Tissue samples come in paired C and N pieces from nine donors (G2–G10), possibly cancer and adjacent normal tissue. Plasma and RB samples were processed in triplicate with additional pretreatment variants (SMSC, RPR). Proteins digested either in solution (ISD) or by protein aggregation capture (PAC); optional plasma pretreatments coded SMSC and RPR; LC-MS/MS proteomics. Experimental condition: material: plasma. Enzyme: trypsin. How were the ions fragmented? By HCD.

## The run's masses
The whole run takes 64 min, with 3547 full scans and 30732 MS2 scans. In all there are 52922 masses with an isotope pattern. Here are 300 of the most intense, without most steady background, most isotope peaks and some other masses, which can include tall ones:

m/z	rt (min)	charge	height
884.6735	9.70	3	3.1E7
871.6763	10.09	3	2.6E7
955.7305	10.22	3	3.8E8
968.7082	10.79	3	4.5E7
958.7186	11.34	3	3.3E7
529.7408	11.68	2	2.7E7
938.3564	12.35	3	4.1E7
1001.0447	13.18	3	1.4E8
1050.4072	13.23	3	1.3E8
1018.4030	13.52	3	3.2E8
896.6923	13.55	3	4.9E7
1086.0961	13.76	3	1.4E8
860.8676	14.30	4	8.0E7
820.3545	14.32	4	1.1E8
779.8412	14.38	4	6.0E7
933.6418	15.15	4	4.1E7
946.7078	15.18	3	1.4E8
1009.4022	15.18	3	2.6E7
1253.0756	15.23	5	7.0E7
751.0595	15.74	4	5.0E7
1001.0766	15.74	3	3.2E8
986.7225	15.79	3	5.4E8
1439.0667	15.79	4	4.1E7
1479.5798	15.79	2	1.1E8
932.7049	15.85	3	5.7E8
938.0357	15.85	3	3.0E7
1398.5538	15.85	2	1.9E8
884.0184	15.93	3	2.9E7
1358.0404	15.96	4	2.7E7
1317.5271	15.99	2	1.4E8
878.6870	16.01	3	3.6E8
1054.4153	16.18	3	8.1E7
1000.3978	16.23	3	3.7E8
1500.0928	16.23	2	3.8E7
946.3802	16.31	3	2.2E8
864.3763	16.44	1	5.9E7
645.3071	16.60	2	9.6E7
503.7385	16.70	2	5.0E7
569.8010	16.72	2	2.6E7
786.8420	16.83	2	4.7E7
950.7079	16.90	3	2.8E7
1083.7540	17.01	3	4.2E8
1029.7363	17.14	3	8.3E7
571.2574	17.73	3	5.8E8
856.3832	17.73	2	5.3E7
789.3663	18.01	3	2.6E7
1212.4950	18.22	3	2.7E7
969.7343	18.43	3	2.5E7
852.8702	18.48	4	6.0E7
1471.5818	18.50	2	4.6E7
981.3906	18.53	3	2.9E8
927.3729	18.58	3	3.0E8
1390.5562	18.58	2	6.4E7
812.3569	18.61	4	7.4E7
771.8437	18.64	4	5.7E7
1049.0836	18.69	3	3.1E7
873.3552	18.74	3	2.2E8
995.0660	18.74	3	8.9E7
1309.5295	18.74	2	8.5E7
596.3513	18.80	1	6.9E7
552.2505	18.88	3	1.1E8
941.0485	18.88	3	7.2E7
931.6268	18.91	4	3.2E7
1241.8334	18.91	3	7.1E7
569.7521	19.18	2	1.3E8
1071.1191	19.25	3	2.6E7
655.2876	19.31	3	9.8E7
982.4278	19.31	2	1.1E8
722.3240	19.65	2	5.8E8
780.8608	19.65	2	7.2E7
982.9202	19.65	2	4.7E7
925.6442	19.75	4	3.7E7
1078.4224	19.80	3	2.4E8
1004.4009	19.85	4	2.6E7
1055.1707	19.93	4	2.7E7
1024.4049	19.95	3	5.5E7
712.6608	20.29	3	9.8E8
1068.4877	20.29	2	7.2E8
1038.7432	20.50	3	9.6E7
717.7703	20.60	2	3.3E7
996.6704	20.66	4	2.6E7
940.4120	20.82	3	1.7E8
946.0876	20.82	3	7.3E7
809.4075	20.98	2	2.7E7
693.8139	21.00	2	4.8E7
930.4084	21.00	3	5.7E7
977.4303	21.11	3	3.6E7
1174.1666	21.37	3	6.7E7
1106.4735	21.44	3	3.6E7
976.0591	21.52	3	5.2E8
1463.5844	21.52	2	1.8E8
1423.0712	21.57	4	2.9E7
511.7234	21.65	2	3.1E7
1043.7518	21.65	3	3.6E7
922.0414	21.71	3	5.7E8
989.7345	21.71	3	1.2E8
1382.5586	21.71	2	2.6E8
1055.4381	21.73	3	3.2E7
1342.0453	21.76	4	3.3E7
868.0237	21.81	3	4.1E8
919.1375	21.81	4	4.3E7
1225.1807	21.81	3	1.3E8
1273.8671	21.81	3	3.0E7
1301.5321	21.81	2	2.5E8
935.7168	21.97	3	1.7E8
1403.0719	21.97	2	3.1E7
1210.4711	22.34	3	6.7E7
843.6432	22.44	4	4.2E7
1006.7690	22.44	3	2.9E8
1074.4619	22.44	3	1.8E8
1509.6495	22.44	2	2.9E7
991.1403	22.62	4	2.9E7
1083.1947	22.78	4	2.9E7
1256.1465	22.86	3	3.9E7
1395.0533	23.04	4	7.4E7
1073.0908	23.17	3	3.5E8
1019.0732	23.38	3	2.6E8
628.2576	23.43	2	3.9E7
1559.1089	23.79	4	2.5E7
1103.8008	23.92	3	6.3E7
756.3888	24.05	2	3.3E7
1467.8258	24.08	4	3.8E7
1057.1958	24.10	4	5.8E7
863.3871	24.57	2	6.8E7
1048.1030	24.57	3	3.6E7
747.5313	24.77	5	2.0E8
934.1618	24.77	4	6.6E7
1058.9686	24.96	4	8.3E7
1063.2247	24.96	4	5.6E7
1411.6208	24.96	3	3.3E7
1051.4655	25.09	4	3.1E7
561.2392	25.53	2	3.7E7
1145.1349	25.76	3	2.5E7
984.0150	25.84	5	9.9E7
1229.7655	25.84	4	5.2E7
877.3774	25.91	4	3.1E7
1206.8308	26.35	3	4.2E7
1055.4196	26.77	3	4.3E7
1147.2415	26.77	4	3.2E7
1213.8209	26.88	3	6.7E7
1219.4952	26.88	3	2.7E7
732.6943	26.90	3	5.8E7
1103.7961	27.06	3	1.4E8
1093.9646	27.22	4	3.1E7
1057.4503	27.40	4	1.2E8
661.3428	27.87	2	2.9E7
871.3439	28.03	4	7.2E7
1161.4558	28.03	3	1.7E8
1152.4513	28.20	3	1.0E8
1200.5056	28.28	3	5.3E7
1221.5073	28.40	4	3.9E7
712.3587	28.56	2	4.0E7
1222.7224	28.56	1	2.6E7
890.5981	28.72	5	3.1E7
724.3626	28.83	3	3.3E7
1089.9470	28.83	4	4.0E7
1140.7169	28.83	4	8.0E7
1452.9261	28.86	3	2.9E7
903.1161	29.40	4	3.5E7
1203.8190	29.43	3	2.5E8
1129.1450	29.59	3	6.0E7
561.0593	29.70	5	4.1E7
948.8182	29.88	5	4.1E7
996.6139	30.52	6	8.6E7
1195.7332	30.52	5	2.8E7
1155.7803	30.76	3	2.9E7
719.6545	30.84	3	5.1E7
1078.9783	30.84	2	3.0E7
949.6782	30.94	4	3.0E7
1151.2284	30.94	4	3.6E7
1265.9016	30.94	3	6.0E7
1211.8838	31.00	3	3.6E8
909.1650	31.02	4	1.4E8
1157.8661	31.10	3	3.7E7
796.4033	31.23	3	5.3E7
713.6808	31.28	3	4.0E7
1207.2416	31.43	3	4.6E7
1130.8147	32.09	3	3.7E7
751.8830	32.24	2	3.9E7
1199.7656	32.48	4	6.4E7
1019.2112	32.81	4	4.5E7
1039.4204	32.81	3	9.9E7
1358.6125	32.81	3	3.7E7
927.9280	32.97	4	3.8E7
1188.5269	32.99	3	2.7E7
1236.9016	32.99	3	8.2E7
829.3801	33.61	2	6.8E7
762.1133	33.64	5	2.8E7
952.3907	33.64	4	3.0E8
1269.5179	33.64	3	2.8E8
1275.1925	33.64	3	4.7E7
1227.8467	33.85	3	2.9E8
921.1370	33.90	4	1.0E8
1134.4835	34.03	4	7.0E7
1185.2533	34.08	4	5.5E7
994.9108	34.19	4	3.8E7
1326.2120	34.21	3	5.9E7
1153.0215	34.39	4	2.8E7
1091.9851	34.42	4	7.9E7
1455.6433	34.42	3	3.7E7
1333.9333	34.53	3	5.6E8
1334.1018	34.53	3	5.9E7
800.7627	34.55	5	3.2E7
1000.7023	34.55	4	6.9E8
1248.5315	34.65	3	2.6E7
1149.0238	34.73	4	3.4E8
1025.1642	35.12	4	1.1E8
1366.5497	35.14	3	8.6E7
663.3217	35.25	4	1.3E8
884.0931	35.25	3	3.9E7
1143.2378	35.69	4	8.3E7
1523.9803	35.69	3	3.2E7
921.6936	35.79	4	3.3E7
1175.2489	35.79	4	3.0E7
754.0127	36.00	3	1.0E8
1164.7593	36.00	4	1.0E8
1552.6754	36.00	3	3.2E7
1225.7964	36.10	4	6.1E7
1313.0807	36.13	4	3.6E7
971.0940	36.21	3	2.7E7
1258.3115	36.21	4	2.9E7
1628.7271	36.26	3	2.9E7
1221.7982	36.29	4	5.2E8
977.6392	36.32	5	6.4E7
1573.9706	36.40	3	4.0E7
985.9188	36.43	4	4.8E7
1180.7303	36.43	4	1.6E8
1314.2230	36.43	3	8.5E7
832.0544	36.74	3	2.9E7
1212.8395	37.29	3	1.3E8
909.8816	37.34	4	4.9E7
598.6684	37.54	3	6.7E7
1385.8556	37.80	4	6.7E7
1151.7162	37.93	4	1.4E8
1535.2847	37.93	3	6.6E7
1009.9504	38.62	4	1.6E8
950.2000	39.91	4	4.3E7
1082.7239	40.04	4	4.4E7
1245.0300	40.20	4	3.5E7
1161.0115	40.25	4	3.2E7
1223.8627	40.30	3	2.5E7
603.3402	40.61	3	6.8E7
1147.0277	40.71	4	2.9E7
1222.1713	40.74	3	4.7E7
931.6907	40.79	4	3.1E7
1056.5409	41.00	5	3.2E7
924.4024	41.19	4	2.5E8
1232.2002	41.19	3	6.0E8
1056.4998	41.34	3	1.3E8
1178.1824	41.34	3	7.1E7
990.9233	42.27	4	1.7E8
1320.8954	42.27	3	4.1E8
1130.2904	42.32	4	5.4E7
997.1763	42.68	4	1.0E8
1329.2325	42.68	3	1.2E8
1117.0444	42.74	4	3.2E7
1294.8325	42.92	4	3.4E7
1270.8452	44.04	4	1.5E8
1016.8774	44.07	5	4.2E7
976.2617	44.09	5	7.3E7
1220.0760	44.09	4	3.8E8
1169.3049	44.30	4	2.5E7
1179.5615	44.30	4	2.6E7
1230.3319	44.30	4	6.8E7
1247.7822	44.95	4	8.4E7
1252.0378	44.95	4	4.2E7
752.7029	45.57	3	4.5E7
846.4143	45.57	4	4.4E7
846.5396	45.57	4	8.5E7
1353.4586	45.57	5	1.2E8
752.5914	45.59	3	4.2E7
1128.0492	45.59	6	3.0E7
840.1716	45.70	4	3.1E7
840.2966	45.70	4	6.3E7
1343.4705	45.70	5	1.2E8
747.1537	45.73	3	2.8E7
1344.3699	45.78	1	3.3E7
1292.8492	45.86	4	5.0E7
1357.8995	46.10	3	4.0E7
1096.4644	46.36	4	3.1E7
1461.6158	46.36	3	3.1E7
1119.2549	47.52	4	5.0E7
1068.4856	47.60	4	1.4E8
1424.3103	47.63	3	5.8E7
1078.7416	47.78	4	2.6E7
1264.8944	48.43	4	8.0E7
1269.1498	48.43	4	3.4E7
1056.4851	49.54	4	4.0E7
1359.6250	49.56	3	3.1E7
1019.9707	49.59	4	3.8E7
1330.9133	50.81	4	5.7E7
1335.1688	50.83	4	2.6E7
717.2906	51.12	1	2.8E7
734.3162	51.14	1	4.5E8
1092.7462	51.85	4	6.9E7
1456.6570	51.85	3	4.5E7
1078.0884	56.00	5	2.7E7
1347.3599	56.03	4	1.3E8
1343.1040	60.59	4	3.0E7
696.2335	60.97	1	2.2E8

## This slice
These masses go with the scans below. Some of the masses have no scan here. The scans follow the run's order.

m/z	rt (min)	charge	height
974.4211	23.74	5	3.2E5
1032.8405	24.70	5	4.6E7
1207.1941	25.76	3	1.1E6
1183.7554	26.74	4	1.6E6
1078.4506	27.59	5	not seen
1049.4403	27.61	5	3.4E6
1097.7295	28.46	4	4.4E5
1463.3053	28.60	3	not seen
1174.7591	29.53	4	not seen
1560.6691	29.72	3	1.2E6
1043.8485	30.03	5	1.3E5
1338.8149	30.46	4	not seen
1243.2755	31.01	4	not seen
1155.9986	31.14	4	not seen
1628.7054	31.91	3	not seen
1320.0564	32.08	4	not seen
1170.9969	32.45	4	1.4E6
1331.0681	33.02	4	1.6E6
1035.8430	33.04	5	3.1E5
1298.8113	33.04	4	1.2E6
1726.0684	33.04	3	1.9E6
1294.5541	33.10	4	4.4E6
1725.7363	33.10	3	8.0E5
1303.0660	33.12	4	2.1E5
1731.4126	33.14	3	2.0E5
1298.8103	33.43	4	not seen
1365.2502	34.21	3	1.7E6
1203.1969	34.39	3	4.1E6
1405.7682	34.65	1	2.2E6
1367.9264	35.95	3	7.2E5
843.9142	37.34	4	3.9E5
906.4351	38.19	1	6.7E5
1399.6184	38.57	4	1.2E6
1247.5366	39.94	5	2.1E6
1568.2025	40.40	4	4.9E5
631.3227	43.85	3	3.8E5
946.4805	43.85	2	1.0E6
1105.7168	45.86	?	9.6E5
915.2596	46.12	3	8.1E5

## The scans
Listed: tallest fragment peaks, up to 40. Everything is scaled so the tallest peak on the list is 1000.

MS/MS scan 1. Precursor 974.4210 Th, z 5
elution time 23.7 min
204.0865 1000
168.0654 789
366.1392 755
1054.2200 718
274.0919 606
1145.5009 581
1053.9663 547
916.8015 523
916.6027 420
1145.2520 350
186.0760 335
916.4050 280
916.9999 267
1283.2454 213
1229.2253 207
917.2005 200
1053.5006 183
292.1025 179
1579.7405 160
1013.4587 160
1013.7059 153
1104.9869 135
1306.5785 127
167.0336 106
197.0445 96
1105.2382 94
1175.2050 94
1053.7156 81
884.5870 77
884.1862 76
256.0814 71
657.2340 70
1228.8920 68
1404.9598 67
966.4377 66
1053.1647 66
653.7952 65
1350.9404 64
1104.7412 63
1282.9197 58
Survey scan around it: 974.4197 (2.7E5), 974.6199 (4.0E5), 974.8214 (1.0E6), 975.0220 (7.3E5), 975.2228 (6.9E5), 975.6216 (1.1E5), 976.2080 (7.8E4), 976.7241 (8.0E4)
Assigned peaks: none
Likeliest peptide: unassigned

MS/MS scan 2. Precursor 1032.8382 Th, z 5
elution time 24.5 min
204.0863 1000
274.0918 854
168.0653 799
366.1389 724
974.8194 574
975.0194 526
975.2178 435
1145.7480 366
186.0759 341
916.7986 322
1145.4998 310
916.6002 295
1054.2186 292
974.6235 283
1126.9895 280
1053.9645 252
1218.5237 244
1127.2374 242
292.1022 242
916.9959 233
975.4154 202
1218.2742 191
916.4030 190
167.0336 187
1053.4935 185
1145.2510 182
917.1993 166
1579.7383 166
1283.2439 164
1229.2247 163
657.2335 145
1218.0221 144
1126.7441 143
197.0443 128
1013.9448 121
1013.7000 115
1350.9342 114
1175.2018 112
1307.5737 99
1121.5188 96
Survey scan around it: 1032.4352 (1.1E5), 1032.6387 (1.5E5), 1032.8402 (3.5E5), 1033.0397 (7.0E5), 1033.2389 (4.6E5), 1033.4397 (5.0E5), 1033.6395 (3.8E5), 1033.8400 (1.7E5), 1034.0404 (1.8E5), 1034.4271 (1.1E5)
Assigned peaks: none
Likeliest peptide: no reliable match

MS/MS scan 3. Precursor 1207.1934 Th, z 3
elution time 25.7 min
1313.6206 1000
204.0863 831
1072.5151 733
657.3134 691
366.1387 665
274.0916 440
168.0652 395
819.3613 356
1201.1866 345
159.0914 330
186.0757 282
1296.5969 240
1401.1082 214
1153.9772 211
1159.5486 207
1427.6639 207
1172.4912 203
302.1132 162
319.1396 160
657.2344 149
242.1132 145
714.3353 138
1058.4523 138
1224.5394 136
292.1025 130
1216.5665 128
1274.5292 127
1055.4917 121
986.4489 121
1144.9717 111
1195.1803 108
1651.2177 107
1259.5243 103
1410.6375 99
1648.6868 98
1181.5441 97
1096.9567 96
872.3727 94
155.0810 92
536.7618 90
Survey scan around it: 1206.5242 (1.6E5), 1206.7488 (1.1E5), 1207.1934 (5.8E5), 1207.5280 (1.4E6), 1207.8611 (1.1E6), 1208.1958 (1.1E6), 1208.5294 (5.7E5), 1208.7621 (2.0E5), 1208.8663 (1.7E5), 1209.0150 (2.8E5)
Assigned peaks: none
Likeliest peptide: not identified

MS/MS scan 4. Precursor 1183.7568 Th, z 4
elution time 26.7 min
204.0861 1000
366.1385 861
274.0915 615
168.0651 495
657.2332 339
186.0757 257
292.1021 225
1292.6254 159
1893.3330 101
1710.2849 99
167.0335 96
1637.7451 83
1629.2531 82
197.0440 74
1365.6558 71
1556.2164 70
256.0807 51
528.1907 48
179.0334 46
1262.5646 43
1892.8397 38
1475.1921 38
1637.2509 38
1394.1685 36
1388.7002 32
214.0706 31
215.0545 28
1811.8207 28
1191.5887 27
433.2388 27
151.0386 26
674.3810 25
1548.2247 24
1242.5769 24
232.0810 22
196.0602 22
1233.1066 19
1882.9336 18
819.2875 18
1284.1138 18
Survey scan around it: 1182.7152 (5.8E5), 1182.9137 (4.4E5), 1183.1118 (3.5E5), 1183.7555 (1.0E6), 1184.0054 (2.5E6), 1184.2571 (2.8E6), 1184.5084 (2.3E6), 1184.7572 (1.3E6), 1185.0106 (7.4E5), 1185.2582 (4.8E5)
Assigned peaks: none
Likeliest peptide: no reliable match

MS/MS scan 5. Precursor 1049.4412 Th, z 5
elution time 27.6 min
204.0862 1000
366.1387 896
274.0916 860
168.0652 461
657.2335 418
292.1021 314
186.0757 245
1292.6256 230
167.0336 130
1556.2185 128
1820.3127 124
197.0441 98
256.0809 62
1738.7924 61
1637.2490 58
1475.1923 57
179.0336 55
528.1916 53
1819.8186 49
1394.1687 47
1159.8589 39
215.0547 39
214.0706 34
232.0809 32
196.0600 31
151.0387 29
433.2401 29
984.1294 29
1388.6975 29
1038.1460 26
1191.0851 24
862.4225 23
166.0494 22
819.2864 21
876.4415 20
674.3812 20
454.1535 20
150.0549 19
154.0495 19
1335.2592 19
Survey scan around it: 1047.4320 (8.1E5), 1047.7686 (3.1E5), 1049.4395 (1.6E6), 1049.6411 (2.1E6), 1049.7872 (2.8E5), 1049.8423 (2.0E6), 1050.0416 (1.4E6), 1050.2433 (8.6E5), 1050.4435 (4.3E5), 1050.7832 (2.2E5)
Assigned peaks: none
Likeliest peptide: none found

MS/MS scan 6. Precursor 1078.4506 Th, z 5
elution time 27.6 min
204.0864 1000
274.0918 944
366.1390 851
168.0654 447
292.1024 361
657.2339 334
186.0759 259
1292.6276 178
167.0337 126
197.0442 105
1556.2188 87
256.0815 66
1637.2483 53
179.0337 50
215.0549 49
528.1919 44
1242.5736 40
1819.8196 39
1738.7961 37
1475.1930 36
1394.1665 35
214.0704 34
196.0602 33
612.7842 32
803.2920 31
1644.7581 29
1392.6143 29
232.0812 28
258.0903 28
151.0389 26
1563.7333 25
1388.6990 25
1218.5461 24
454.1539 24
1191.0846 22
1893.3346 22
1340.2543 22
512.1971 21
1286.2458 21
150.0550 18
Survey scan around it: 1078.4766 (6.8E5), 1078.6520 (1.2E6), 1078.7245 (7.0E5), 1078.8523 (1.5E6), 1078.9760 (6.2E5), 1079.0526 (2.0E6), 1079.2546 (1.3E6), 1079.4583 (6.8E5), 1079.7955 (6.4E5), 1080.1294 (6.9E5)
Assigned peaks: none
Likeliest peptide: none found

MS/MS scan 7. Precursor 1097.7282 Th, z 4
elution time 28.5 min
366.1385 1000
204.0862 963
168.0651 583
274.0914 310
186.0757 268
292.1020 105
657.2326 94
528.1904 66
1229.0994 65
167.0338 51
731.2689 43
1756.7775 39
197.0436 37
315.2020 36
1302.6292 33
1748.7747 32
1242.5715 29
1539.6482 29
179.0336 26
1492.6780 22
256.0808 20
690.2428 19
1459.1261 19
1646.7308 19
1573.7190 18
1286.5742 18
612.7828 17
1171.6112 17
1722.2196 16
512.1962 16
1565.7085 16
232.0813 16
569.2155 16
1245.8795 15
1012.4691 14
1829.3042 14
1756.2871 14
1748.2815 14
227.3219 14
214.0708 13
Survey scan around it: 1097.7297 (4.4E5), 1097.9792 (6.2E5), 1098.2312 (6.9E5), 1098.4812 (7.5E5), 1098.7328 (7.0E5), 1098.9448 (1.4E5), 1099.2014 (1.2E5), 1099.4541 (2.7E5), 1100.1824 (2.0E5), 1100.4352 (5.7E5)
Assigned peaks: none
Likeliest peptide: not identified

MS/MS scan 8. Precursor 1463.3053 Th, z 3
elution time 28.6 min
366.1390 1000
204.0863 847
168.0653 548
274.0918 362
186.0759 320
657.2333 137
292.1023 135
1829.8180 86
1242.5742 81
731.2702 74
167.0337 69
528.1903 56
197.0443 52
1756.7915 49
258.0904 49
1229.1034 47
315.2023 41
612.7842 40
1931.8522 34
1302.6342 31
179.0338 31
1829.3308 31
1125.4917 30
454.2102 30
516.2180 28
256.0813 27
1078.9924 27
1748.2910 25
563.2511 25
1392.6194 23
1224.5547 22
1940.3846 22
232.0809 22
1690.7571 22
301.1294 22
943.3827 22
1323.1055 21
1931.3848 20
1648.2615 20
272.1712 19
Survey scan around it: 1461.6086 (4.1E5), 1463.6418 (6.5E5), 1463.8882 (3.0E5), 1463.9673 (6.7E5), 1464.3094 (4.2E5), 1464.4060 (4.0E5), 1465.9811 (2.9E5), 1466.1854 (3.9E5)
Assigned peaks: none
Likeliest peptide: none found

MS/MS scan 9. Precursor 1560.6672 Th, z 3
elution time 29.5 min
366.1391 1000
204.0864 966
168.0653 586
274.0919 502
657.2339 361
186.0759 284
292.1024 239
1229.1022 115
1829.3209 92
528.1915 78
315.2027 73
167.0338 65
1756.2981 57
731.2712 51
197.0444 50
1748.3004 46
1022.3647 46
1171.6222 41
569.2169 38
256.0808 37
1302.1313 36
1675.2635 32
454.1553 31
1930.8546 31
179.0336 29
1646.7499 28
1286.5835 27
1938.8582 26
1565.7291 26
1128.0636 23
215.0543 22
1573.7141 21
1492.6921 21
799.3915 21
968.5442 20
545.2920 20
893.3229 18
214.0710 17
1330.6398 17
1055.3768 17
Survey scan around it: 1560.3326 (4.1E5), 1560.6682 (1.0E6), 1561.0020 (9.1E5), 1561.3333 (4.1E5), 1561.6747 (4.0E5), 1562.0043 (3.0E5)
Assigned peaks: none
Likeliest peptide: none found

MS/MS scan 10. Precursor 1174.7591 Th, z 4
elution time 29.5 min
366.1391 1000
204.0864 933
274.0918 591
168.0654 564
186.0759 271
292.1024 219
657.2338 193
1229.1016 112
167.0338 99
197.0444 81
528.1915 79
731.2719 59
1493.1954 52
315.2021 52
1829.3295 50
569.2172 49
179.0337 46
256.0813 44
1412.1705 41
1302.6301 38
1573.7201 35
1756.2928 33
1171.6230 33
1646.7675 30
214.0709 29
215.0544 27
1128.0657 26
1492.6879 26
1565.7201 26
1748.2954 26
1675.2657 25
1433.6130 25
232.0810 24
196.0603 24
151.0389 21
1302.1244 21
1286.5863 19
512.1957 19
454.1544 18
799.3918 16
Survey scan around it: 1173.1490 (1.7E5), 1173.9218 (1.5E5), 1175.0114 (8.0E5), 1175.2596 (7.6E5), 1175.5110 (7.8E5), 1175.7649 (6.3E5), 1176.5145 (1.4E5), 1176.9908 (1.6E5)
Assigned peaks: none
Likeliest peptide: unassigned

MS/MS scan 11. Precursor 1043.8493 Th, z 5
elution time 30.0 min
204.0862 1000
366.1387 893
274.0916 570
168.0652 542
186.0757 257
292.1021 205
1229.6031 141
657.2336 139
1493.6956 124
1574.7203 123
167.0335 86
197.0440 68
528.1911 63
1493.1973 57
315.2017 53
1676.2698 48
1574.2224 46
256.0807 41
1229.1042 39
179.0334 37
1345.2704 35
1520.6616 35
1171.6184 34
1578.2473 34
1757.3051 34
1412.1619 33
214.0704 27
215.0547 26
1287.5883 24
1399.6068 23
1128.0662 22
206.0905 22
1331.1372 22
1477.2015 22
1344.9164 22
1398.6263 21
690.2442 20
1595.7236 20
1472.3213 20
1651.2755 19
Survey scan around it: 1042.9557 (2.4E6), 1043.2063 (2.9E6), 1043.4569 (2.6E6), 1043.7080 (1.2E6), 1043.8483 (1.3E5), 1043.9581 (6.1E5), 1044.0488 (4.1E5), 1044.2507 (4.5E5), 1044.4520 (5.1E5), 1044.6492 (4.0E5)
Assigned peaks: none
Likeliest peptide: no confident match

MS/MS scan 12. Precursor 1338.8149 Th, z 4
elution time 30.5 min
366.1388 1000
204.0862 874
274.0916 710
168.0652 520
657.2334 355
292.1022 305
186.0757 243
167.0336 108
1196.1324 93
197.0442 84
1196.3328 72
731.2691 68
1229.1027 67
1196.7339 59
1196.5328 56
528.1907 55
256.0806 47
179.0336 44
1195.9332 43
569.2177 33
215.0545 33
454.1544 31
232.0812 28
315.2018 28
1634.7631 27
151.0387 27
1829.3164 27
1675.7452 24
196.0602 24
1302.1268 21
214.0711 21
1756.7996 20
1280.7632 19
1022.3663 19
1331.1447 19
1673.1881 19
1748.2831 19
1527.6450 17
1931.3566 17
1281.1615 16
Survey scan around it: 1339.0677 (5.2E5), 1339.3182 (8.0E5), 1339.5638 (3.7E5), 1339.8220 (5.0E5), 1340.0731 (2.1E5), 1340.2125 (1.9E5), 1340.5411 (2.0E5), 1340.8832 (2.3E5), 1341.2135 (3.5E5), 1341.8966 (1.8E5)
Assigned peaks: none
Likeliest peptide: unidentified

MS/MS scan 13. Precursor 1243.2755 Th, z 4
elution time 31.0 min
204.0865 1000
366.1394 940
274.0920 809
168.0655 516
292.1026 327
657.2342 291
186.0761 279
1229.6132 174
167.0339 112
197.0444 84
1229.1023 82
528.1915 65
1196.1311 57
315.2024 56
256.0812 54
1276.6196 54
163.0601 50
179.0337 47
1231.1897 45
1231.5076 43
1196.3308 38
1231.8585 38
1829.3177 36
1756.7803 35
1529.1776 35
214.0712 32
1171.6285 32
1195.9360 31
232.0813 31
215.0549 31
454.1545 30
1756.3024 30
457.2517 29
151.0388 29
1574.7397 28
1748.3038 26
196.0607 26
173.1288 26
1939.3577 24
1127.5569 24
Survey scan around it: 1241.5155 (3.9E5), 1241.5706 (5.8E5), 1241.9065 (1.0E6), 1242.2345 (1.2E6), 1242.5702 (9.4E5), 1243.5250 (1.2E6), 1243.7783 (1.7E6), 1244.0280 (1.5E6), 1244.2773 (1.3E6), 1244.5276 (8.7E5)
Assigned peaks: none
Likeliest peptide: not identified

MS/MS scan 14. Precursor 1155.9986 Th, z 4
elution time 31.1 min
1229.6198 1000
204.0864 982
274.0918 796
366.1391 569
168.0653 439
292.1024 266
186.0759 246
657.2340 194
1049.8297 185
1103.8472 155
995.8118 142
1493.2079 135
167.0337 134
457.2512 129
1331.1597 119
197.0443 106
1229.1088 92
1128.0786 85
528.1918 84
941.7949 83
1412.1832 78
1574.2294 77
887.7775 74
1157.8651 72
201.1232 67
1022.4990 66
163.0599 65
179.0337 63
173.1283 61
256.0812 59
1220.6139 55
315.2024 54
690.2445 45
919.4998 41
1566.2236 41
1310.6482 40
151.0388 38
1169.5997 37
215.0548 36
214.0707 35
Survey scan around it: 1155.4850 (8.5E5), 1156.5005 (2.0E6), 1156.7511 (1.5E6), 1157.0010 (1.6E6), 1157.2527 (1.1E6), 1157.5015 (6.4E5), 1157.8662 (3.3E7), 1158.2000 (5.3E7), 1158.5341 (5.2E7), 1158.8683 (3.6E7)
Assigned peaks: none
Likeliest peptide: no peptide assigned

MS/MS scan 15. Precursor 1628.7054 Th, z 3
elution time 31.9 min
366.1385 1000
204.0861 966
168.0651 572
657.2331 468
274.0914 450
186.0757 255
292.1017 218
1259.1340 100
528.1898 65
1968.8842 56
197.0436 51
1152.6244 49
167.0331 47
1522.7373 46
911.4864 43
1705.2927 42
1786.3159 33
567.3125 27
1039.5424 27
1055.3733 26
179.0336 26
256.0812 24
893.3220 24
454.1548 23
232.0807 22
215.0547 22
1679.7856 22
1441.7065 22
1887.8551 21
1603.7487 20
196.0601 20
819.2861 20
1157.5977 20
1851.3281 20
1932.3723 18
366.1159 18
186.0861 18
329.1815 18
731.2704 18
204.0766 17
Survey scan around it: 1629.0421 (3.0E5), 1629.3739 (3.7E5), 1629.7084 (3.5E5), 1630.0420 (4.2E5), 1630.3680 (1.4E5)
Assigned peaks:
366.1385 ox HexHexNAc
204.0861 ox HexNAc
168.0651 ox HexNAc-2H2O
657.2331 ox HexHexNAcNeuAc
274.0914 ox NeuAc-H2O
186.0757 ox HexNAc-H2O
292.1017 ox NeuAc
1259.1340 Y1++
528.1898 ox Hex2HexNAc
1152.6244 y11
1522.7373 Y4++
911.4864 y9
567.3125 y5
1039.5424 y10
1441.7065 Y3++
1603.7487 Y5++
1157.5977 Y0++
186.0861 int(QG)
329.1815 b3
Likeliest peptide: VTQVYAEN[+2569.9046]GTVLQGSTVASVYK
Assignment confidence: 0.90

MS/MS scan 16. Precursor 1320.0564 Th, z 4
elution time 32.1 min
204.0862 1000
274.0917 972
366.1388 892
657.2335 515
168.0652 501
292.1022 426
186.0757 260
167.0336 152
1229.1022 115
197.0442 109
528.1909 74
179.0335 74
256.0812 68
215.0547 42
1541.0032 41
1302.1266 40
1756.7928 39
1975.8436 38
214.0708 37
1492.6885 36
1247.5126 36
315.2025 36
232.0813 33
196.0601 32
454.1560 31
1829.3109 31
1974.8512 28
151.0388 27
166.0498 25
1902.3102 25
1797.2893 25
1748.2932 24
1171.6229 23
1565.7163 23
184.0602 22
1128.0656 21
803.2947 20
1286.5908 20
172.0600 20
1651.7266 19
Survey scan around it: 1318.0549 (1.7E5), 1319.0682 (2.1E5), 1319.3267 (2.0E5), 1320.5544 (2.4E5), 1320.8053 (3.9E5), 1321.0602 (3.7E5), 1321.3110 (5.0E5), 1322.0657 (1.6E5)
Assigned peaks: none
Likeliest peptide: no peptide assigned

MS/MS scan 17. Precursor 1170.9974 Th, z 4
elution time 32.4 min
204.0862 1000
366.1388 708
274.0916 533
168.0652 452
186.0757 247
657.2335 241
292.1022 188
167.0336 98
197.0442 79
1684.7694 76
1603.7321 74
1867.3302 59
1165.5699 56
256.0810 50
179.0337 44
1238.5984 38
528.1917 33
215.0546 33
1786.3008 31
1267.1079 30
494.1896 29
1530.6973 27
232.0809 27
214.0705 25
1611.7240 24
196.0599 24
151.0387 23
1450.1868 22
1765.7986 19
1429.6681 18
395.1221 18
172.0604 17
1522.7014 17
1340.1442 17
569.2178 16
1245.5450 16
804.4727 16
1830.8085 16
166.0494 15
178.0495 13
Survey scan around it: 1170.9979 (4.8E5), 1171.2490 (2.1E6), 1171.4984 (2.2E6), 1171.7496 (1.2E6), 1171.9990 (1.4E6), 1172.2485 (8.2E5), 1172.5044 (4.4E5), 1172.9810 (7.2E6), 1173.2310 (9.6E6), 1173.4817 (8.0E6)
Assigned peaks: none
Likeliest peptide: unknown

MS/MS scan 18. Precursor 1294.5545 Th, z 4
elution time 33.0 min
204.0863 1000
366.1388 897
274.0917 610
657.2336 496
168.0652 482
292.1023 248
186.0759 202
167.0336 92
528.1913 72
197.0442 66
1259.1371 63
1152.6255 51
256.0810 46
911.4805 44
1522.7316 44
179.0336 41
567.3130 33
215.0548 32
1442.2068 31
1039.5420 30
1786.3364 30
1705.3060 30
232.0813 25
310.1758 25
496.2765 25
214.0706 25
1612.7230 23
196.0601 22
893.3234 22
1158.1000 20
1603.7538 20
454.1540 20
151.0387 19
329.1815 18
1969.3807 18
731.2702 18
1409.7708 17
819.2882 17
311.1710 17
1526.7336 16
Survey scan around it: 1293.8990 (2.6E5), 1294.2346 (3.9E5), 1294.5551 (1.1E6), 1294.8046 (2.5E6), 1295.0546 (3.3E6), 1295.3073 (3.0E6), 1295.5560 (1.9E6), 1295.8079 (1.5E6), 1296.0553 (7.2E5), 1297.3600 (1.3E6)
Assigned peaks:
204.0863 ox HexNAc
366.1388 ox HexHexNAc
274.0917 ox NeuAc-H2O
657.2336 ox HexHexNAcNeuAc
168.0652 ox HexNAc-2H2O
292.1023 ox NeuAc
186.0759 ox HexNAc-H2O
528.1913 ox Hex2HexNAc
1259.1371 Y1++
1152.6255 y11
911.4805 y9
1522.7316 Y4++
567.3130 y5
1039.5420 y10
310.1758 y2
496.2765 y4
1603.7538 Y5++
329.1815 b3
1409.7708 y14
311.1710 b3-H2O
Likeliest peptide: VTQVYAEN[+2861.0001]GTVLQGSTVASVYK
Assignment confidence: 0.90

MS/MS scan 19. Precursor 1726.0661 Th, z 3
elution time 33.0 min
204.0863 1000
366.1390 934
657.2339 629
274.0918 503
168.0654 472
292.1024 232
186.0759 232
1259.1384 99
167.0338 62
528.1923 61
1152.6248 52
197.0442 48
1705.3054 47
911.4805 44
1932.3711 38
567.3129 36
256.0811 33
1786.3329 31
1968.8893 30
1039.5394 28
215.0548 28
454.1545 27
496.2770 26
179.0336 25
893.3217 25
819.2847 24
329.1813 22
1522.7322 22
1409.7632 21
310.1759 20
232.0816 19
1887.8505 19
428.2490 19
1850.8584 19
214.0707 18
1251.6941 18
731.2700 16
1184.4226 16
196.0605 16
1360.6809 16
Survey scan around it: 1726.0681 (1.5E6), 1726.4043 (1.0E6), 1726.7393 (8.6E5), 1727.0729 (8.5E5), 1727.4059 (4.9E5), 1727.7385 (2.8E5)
Assigned peaks:
204.0863 ox HexNAc
366.1390 ox HexHexNAc
657.2339 ox HexHexNAcNeuAc
274.0918 ox NeuAc-H2O
168.0654 ox HexNAc-2H2O
292.1024 ox NeuAc
186.0759 ox HexNAc-H2O
1259.1384 Y1++
528.1923 ox Hex2HexNAc
1152.6248 y11
911.4805 y9
567.3129 y5
1039.5394 y10
496.2770 y4
329.1813 b3
1522.7322 Y4++
1409.7632 y14
310.1759 y2
428.2490 b4
1251.6941 y12
1360.6809 Y2++
Likeliest peptide: VTQVYAEN[+2861.0001]GTVLQGSTVASVYK isolated at M+1
Assignment confidence: 0.90

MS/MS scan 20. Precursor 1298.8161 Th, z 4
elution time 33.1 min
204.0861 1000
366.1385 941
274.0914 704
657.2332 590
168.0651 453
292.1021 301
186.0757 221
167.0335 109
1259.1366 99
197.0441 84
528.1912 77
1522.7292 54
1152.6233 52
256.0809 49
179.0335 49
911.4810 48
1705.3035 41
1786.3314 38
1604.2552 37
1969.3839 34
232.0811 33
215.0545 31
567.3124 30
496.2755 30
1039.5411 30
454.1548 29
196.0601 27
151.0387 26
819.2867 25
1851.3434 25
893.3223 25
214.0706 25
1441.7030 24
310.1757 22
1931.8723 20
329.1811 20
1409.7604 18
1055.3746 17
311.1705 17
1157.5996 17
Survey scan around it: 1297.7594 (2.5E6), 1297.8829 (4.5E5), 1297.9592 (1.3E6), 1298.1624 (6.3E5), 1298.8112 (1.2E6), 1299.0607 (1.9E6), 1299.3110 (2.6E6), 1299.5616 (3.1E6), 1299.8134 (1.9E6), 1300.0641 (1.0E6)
Assigned peaks:
204.0861 ox HexNAc
366.1385 ox HexHexNAc
274.0914 ox NeuAc-H2O
657.2332 ox HexHexNAcNeuAc
168.0651 ox HexNAc-2H2O
292.1021 ox NeuAc
186.0757 ox HexNAc-H2O
1259.1366 Y1++
528.1912 ox Hex2HexNAc
1522.7292 Y4++
1152.6233 y11
911.4810 y9
567.3124 y5
496.2755 y4
1039.5411 y10
1441.7030 Y3++
310.1757 y2
329.1811 b3
1409.7604 y14
311.1705 b3-H2O
1157.5996 Y0++
Likeliest peptide: VTQVYAENGTVLQGSTVASVYK carrying about 2878 Da of N-glycan of unsettled composition
Assignment confidence: 0.90

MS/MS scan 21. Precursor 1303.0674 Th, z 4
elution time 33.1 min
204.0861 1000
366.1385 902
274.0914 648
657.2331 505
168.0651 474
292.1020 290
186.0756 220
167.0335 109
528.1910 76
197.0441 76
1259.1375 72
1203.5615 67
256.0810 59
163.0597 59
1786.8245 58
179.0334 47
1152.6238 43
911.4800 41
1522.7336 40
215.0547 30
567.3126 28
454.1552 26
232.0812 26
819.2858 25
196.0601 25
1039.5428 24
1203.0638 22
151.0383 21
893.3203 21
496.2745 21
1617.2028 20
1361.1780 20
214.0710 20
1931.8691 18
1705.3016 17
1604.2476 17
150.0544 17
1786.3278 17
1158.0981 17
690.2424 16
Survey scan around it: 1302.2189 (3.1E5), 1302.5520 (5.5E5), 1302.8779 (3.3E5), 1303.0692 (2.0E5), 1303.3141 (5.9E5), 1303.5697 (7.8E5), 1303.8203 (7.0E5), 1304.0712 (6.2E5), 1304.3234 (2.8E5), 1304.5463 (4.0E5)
Assigned peaks:
204.0861 ox HexNAc
366.1385 ox HexHexNAc
274.0914 ox NeuAc-H2O
657.2331 ox HexHexNAcNeuAc
168.0651 ox HexNAc-2H2O
292.1020 ox NeuAc
186.0756 ox HexNAc-H2O
528.1910 ox Hex2HexNAc
1259.1375 Y1++
1152.6238 y11
911.4800 y9
1522.7336 Y4++
567.3126 y5
1039.5428 y10
496.2745 y4
Likeliest peptide: VTQVYAENGTVLQGSTVASVYK with an N-glycan of about 2895 Da, composition not settled
Assignment confidence: 0.90

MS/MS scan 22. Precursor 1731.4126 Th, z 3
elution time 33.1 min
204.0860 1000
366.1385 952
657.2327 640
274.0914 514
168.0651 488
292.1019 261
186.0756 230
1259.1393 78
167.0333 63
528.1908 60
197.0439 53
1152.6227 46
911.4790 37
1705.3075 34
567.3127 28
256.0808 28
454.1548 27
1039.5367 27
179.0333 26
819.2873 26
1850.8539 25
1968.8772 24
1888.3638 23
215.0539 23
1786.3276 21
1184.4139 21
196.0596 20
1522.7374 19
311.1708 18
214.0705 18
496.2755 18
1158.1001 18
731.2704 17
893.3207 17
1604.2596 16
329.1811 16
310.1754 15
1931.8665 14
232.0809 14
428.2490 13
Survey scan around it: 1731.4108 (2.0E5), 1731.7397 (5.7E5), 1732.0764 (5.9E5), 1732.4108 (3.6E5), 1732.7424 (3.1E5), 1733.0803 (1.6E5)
Assigned peaks:
204.0860 ox HexNAc
366.1385 ox HexHexNAc
657.2327 ox HexHexNAcNeuAc
274.0914 ox NeuAc-H2O
168.0651 ox HexNAc-2H2O
292.1019 ox NeuAc
186.0756 ox HexNAc-H2O
1259.1393 Y1++
528.1908 ox Hex2HexNAc
1152.6227 y11
911.4790 y9
567.3127 y5
1039.5367 y10
1522.7374 Y4++
311.1708 b3-H2O
496.2755 y4
329.1811 b3
310.1754 y2
428.2490 b4
Likeliest peptide: VTQVYAENGTVLQGSTVASVYK, glycosylated (about 2878 Da of glycan, composition uncertain)
Assignment confidence: 0.90

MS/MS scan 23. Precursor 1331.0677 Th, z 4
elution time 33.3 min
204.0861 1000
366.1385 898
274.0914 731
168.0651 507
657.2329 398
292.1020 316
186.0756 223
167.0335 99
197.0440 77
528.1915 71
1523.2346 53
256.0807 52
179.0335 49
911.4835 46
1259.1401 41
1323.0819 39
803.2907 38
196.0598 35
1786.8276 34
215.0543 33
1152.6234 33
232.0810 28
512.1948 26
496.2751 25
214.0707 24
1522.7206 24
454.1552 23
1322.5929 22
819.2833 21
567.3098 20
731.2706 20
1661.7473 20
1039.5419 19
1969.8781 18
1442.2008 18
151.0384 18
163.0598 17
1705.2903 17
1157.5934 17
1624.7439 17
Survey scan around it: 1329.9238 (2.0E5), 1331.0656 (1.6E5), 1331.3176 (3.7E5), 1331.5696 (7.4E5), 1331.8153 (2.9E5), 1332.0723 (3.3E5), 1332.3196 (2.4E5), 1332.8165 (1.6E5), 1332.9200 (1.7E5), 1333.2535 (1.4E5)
Assigned peaks:
204.0861 ox HexNAc
366.1385 ox HexHexNAc
274.0914 ox NeuAc-H2O
168.0651 ox HexNAc-2H2O
657.2329 ox HexHexNAcNeuAc
292.1020 ox NeuAc
186.0756 ox HexNAc-H2O
528.1915 ox Hex2HexNAc
1523.2346 Y4++ 13C
911.4835 y9
1259.1401 Y1++
1152.6234 y11
512.1948 ox HexHexNAcFuc
496.2751 y4
1522.7206 Y4++
567.3098 y5
1039.5419 y10
1157.5934 Y0++
Likeliest peptide: VTQVYAEN[+3007.0580]GTVLQGSTVASVYK
Assignment confidence: 0.90

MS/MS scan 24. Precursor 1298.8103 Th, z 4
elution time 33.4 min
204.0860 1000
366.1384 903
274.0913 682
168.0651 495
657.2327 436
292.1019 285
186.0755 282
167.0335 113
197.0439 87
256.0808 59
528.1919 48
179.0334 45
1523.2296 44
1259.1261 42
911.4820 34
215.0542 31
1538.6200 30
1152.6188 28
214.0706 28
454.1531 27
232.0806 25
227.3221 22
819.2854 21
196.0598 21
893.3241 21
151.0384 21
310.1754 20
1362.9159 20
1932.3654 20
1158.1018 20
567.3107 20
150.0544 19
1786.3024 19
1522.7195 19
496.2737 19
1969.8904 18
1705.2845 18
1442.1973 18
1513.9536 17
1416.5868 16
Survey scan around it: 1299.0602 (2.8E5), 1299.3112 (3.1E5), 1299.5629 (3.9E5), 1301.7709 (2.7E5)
Assigned peaks:
204.0860 ox HexNAc
366.1384 ox HexHexNAc
274.0913 ox NeuAc-H2O
168.0651 ox HexNAc-2H2O
657.2327 ox HexHexNAcNeuAc
292.1019 ox NeuAc
186.0755 ox HexNAc-H2O
528.1919 ox Hex2HexNAc
1523.2296 Y4++ 13C
1259.1261 Y1++
911.4820 y9
1152.6188 y11
310.1754 y2
567.3107 y5
1522.7195 Y4++
496.2737 y4
Likeliest peptide: VTQVYAENGTVLQGSTVASVYK with an N-glycan of about 2878 Da, composition not settled
Assignment confidence: 0.90

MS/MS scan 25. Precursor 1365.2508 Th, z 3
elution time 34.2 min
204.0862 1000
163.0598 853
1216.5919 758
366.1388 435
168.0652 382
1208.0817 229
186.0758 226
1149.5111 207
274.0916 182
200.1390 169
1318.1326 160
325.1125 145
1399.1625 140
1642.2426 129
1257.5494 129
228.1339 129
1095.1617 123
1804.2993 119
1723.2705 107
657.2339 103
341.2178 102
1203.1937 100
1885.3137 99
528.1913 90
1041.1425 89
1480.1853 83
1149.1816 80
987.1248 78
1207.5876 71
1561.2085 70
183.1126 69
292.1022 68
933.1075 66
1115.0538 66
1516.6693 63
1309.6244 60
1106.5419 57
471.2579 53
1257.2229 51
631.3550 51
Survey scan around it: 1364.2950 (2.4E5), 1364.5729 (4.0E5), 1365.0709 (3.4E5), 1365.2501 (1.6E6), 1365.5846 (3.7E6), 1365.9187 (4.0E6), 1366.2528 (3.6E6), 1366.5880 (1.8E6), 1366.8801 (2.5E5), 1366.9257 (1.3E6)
Assigned peaks: none
Likeliest peptide: not identified

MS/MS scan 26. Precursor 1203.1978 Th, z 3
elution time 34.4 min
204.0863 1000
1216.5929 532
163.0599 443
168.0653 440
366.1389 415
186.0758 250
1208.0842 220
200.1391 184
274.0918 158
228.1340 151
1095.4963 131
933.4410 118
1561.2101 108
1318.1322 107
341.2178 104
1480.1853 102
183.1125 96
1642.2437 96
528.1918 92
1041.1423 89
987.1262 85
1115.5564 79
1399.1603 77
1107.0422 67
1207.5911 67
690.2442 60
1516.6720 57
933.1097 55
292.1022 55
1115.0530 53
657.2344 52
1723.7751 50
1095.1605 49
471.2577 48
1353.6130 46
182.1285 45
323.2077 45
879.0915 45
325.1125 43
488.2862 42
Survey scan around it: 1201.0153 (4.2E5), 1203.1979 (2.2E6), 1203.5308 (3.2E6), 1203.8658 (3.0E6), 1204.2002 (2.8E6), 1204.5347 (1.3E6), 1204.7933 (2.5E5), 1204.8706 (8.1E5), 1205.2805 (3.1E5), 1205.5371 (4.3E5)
Assigned peaks: none
Likeliest peptide: unknown

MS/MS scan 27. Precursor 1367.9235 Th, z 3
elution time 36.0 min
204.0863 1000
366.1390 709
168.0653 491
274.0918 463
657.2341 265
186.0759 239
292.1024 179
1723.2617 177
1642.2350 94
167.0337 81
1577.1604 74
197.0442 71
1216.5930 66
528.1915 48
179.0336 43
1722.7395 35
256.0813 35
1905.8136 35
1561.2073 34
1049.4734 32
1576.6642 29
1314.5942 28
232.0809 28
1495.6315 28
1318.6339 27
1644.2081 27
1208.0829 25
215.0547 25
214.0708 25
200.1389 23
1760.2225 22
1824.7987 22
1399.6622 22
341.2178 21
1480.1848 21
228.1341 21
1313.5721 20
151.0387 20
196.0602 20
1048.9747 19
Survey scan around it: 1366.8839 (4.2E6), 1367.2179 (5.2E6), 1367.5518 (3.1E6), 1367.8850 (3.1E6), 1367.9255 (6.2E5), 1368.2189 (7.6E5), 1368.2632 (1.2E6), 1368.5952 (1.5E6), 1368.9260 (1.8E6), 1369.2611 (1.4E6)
Assigned peaks: none
Likeliest peptide: no peptide assigned

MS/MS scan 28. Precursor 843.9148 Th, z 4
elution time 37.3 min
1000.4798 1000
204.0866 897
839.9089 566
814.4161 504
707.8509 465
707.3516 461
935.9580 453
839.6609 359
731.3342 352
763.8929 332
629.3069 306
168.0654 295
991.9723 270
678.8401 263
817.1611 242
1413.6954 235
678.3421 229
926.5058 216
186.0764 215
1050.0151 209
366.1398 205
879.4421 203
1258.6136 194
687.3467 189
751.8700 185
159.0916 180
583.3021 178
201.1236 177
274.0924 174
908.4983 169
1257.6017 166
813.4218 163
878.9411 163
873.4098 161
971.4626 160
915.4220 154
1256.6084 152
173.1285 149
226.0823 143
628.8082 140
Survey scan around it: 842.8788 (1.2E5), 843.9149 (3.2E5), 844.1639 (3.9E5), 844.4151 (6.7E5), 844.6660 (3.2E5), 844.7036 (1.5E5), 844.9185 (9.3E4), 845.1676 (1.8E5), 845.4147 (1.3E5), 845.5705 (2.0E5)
Assigned peaks:
1000.4798 y17++
839.9089 parent-NH3++++ 13C
814.4161 y14++
707.8509 y12++ 13C
707.3516 y12++
935.9580 y16++
839.6609 parent-NH3++++
731.3342 y6
763.8929 y13++
629.3069 y10++
991.9723 y17-NH3++
678.8401 y11++
1413.6954 y12
678.3421 b13-H2O++
926.5058 b9
1050.0151 y18++
879.4421 y15++ 13C
1258.6136 y10 13C
687.3467 b13++
751.8700 b14++
159.0916 imm W
201.1236 int(SL)
908.4983 b9-H2O
1257.6017 y10
813.4218 b8
878.9411 y15++
873.4098 b16++
971.4626 y26+++
915.4220 y8
1256.6084 b12-H2O
173.1285 int(SL-CO)
628.8082 b12-H2O++
Likeliest peptide: FSLLGHASISC[+57.0215]TVENETIGVWRPSPPTC[+57.0215]EK
Assignment confidence: 0.90

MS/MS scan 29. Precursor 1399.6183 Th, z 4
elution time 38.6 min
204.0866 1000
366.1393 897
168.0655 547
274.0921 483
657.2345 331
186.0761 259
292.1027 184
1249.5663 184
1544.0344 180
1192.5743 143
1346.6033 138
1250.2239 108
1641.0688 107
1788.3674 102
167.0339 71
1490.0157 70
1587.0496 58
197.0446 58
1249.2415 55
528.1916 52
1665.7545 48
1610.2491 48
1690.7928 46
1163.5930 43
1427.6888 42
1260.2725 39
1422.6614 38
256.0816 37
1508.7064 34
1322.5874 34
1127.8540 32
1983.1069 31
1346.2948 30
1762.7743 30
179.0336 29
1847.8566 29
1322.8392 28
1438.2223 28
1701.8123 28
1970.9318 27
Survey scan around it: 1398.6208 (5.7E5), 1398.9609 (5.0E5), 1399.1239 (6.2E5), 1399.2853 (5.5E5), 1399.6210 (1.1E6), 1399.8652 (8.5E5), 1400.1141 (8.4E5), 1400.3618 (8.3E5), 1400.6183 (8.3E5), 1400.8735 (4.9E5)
Assigned peaks: none
Likeliest peptide: no reliable match

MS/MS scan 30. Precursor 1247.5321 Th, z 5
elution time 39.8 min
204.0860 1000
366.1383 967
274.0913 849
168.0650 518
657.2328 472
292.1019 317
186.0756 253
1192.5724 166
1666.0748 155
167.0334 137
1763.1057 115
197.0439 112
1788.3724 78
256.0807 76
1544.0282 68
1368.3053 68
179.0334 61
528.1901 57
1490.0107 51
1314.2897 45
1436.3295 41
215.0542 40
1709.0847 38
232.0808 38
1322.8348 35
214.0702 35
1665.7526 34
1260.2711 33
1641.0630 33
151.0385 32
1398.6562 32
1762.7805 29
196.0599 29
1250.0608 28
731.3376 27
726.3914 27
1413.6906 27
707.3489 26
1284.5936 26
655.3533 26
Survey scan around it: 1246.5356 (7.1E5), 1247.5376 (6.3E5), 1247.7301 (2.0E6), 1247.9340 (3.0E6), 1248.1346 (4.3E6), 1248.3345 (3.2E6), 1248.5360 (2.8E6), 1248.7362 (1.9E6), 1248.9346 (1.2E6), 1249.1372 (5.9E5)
Assigned peaks: none
Likeliest peptide: unknown

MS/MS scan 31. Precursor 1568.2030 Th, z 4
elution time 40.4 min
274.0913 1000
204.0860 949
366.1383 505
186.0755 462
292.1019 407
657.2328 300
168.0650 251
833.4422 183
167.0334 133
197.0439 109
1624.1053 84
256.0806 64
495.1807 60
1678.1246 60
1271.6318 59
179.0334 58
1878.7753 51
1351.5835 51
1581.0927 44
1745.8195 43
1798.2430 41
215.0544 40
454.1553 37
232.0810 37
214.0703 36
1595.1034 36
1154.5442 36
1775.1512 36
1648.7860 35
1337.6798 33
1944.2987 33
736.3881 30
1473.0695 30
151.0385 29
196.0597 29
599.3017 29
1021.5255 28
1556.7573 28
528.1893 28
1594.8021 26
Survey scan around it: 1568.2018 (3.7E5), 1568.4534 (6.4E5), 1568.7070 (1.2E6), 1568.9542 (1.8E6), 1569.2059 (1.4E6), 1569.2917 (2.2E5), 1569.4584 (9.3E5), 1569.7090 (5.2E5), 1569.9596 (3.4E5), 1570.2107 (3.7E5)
Assigned peaks: none
Likeliest peptide: no peptide assigned

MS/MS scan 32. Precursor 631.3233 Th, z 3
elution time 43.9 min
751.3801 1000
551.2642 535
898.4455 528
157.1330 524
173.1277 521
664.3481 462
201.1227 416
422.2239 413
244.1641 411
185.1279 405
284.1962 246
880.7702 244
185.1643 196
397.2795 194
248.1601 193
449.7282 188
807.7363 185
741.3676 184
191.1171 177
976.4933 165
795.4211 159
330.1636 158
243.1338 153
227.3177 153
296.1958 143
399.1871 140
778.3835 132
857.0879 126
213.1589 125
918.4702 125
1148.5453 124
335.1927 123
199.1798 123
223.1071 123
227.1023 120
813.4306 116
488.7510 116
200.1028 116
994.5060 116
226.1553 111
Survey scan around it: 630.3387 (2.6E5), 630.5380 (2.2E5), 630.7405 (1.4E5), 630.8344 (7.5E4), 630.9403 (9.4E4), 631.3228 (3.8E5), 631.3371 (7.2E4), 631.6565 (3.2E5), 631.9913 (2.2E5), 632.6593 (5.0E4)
Assigned peaks:
751.3801 y7
551.2642 y5
898.4455 y8
173.1277 a2
664.3481 y6
201.1227 b2
422.2239 y4
248.1601 y2
449.7282 y8++
976.4933 b9-H2O
330.1636 int(SLE)
243.1338 int(LE)
296.1958 b3-H2O
1148.5453 y10
335.1927 y3
813.4306 b8-H2O
994.5060 b9
Likeliest peptide: LSLESLTSYFSIESSTK
Assignment confidence: 0.99

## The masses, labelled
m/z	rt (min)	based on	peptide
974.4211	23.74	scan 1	no label
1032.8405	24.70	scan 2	no label
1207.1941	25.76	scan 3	no label
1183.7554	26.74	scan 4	no label
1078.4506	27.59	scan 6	no label
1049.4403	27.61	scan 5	no label
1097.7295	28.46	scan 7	no label
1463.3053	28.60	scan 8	no label
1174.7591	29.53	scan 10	no label
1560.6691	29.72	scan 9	no label
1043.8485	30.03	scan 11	no label
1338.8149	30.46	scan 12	no label
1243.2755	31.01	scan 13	no label
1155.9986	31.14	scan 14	no label
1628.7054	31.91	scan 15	VTQVYAEN[+2569.9046]GTVLQGSTVASVYK
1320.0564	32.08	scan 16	no label
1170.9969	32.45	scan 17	no label
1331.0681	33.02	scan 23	VTQVYAEN[+3007.0580]GTVLQGSTVASVYK
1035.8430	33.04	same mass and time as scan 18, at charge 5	VTQVYAEN[+2861.0001]GTVLQGSTVASVYK
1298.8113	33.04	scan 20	VTQVYAENGTVLQGSTVASVYK, glycosylated (about 2878 Da of glycan, composition uncertain)
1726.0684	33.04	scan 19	VTQVYAEN[+2861.0001]GTVLQGSTVASVYK isolated at M+1
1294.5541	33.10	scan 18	VTQVYAEN[+2861.0001]GTVLQGSTVASVYK
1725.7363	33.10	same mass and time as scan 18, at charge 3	VTQVYAEN[+2861.0001]GTVLQGSTVASVYK
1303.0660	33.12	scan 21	VTQVYAENGTVLQGSTVASVYK, glycosylated (about 2895 Da of glycan, composition uncertain)
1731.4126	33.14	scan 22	VTQVYAENGTVLQGSTVASVYK carrying about 2878 Da of N-glycan of unsettled composition
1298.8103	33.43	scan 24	VTQVYAENGTVLQGSTVASVYK, glycosylated (about 2878 Da of glycan, composition uncertain)
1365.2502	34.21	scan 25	no label
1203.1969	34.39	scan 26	no label
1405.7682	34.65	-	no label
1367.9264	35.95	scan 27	no label
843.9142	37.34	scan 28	FSLLGHASISC[+57.0215]TVENETIGVWRPSPPTC[+57.0215]EK
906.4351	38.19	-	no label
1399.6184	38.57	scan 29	no label
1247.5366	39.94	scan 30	no label
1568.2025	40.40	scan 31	no label
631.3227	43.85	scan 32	LSLESLTSYFSIESSTK
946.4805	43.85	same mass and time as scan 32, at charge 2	LSLESLTSYFSIESSTK
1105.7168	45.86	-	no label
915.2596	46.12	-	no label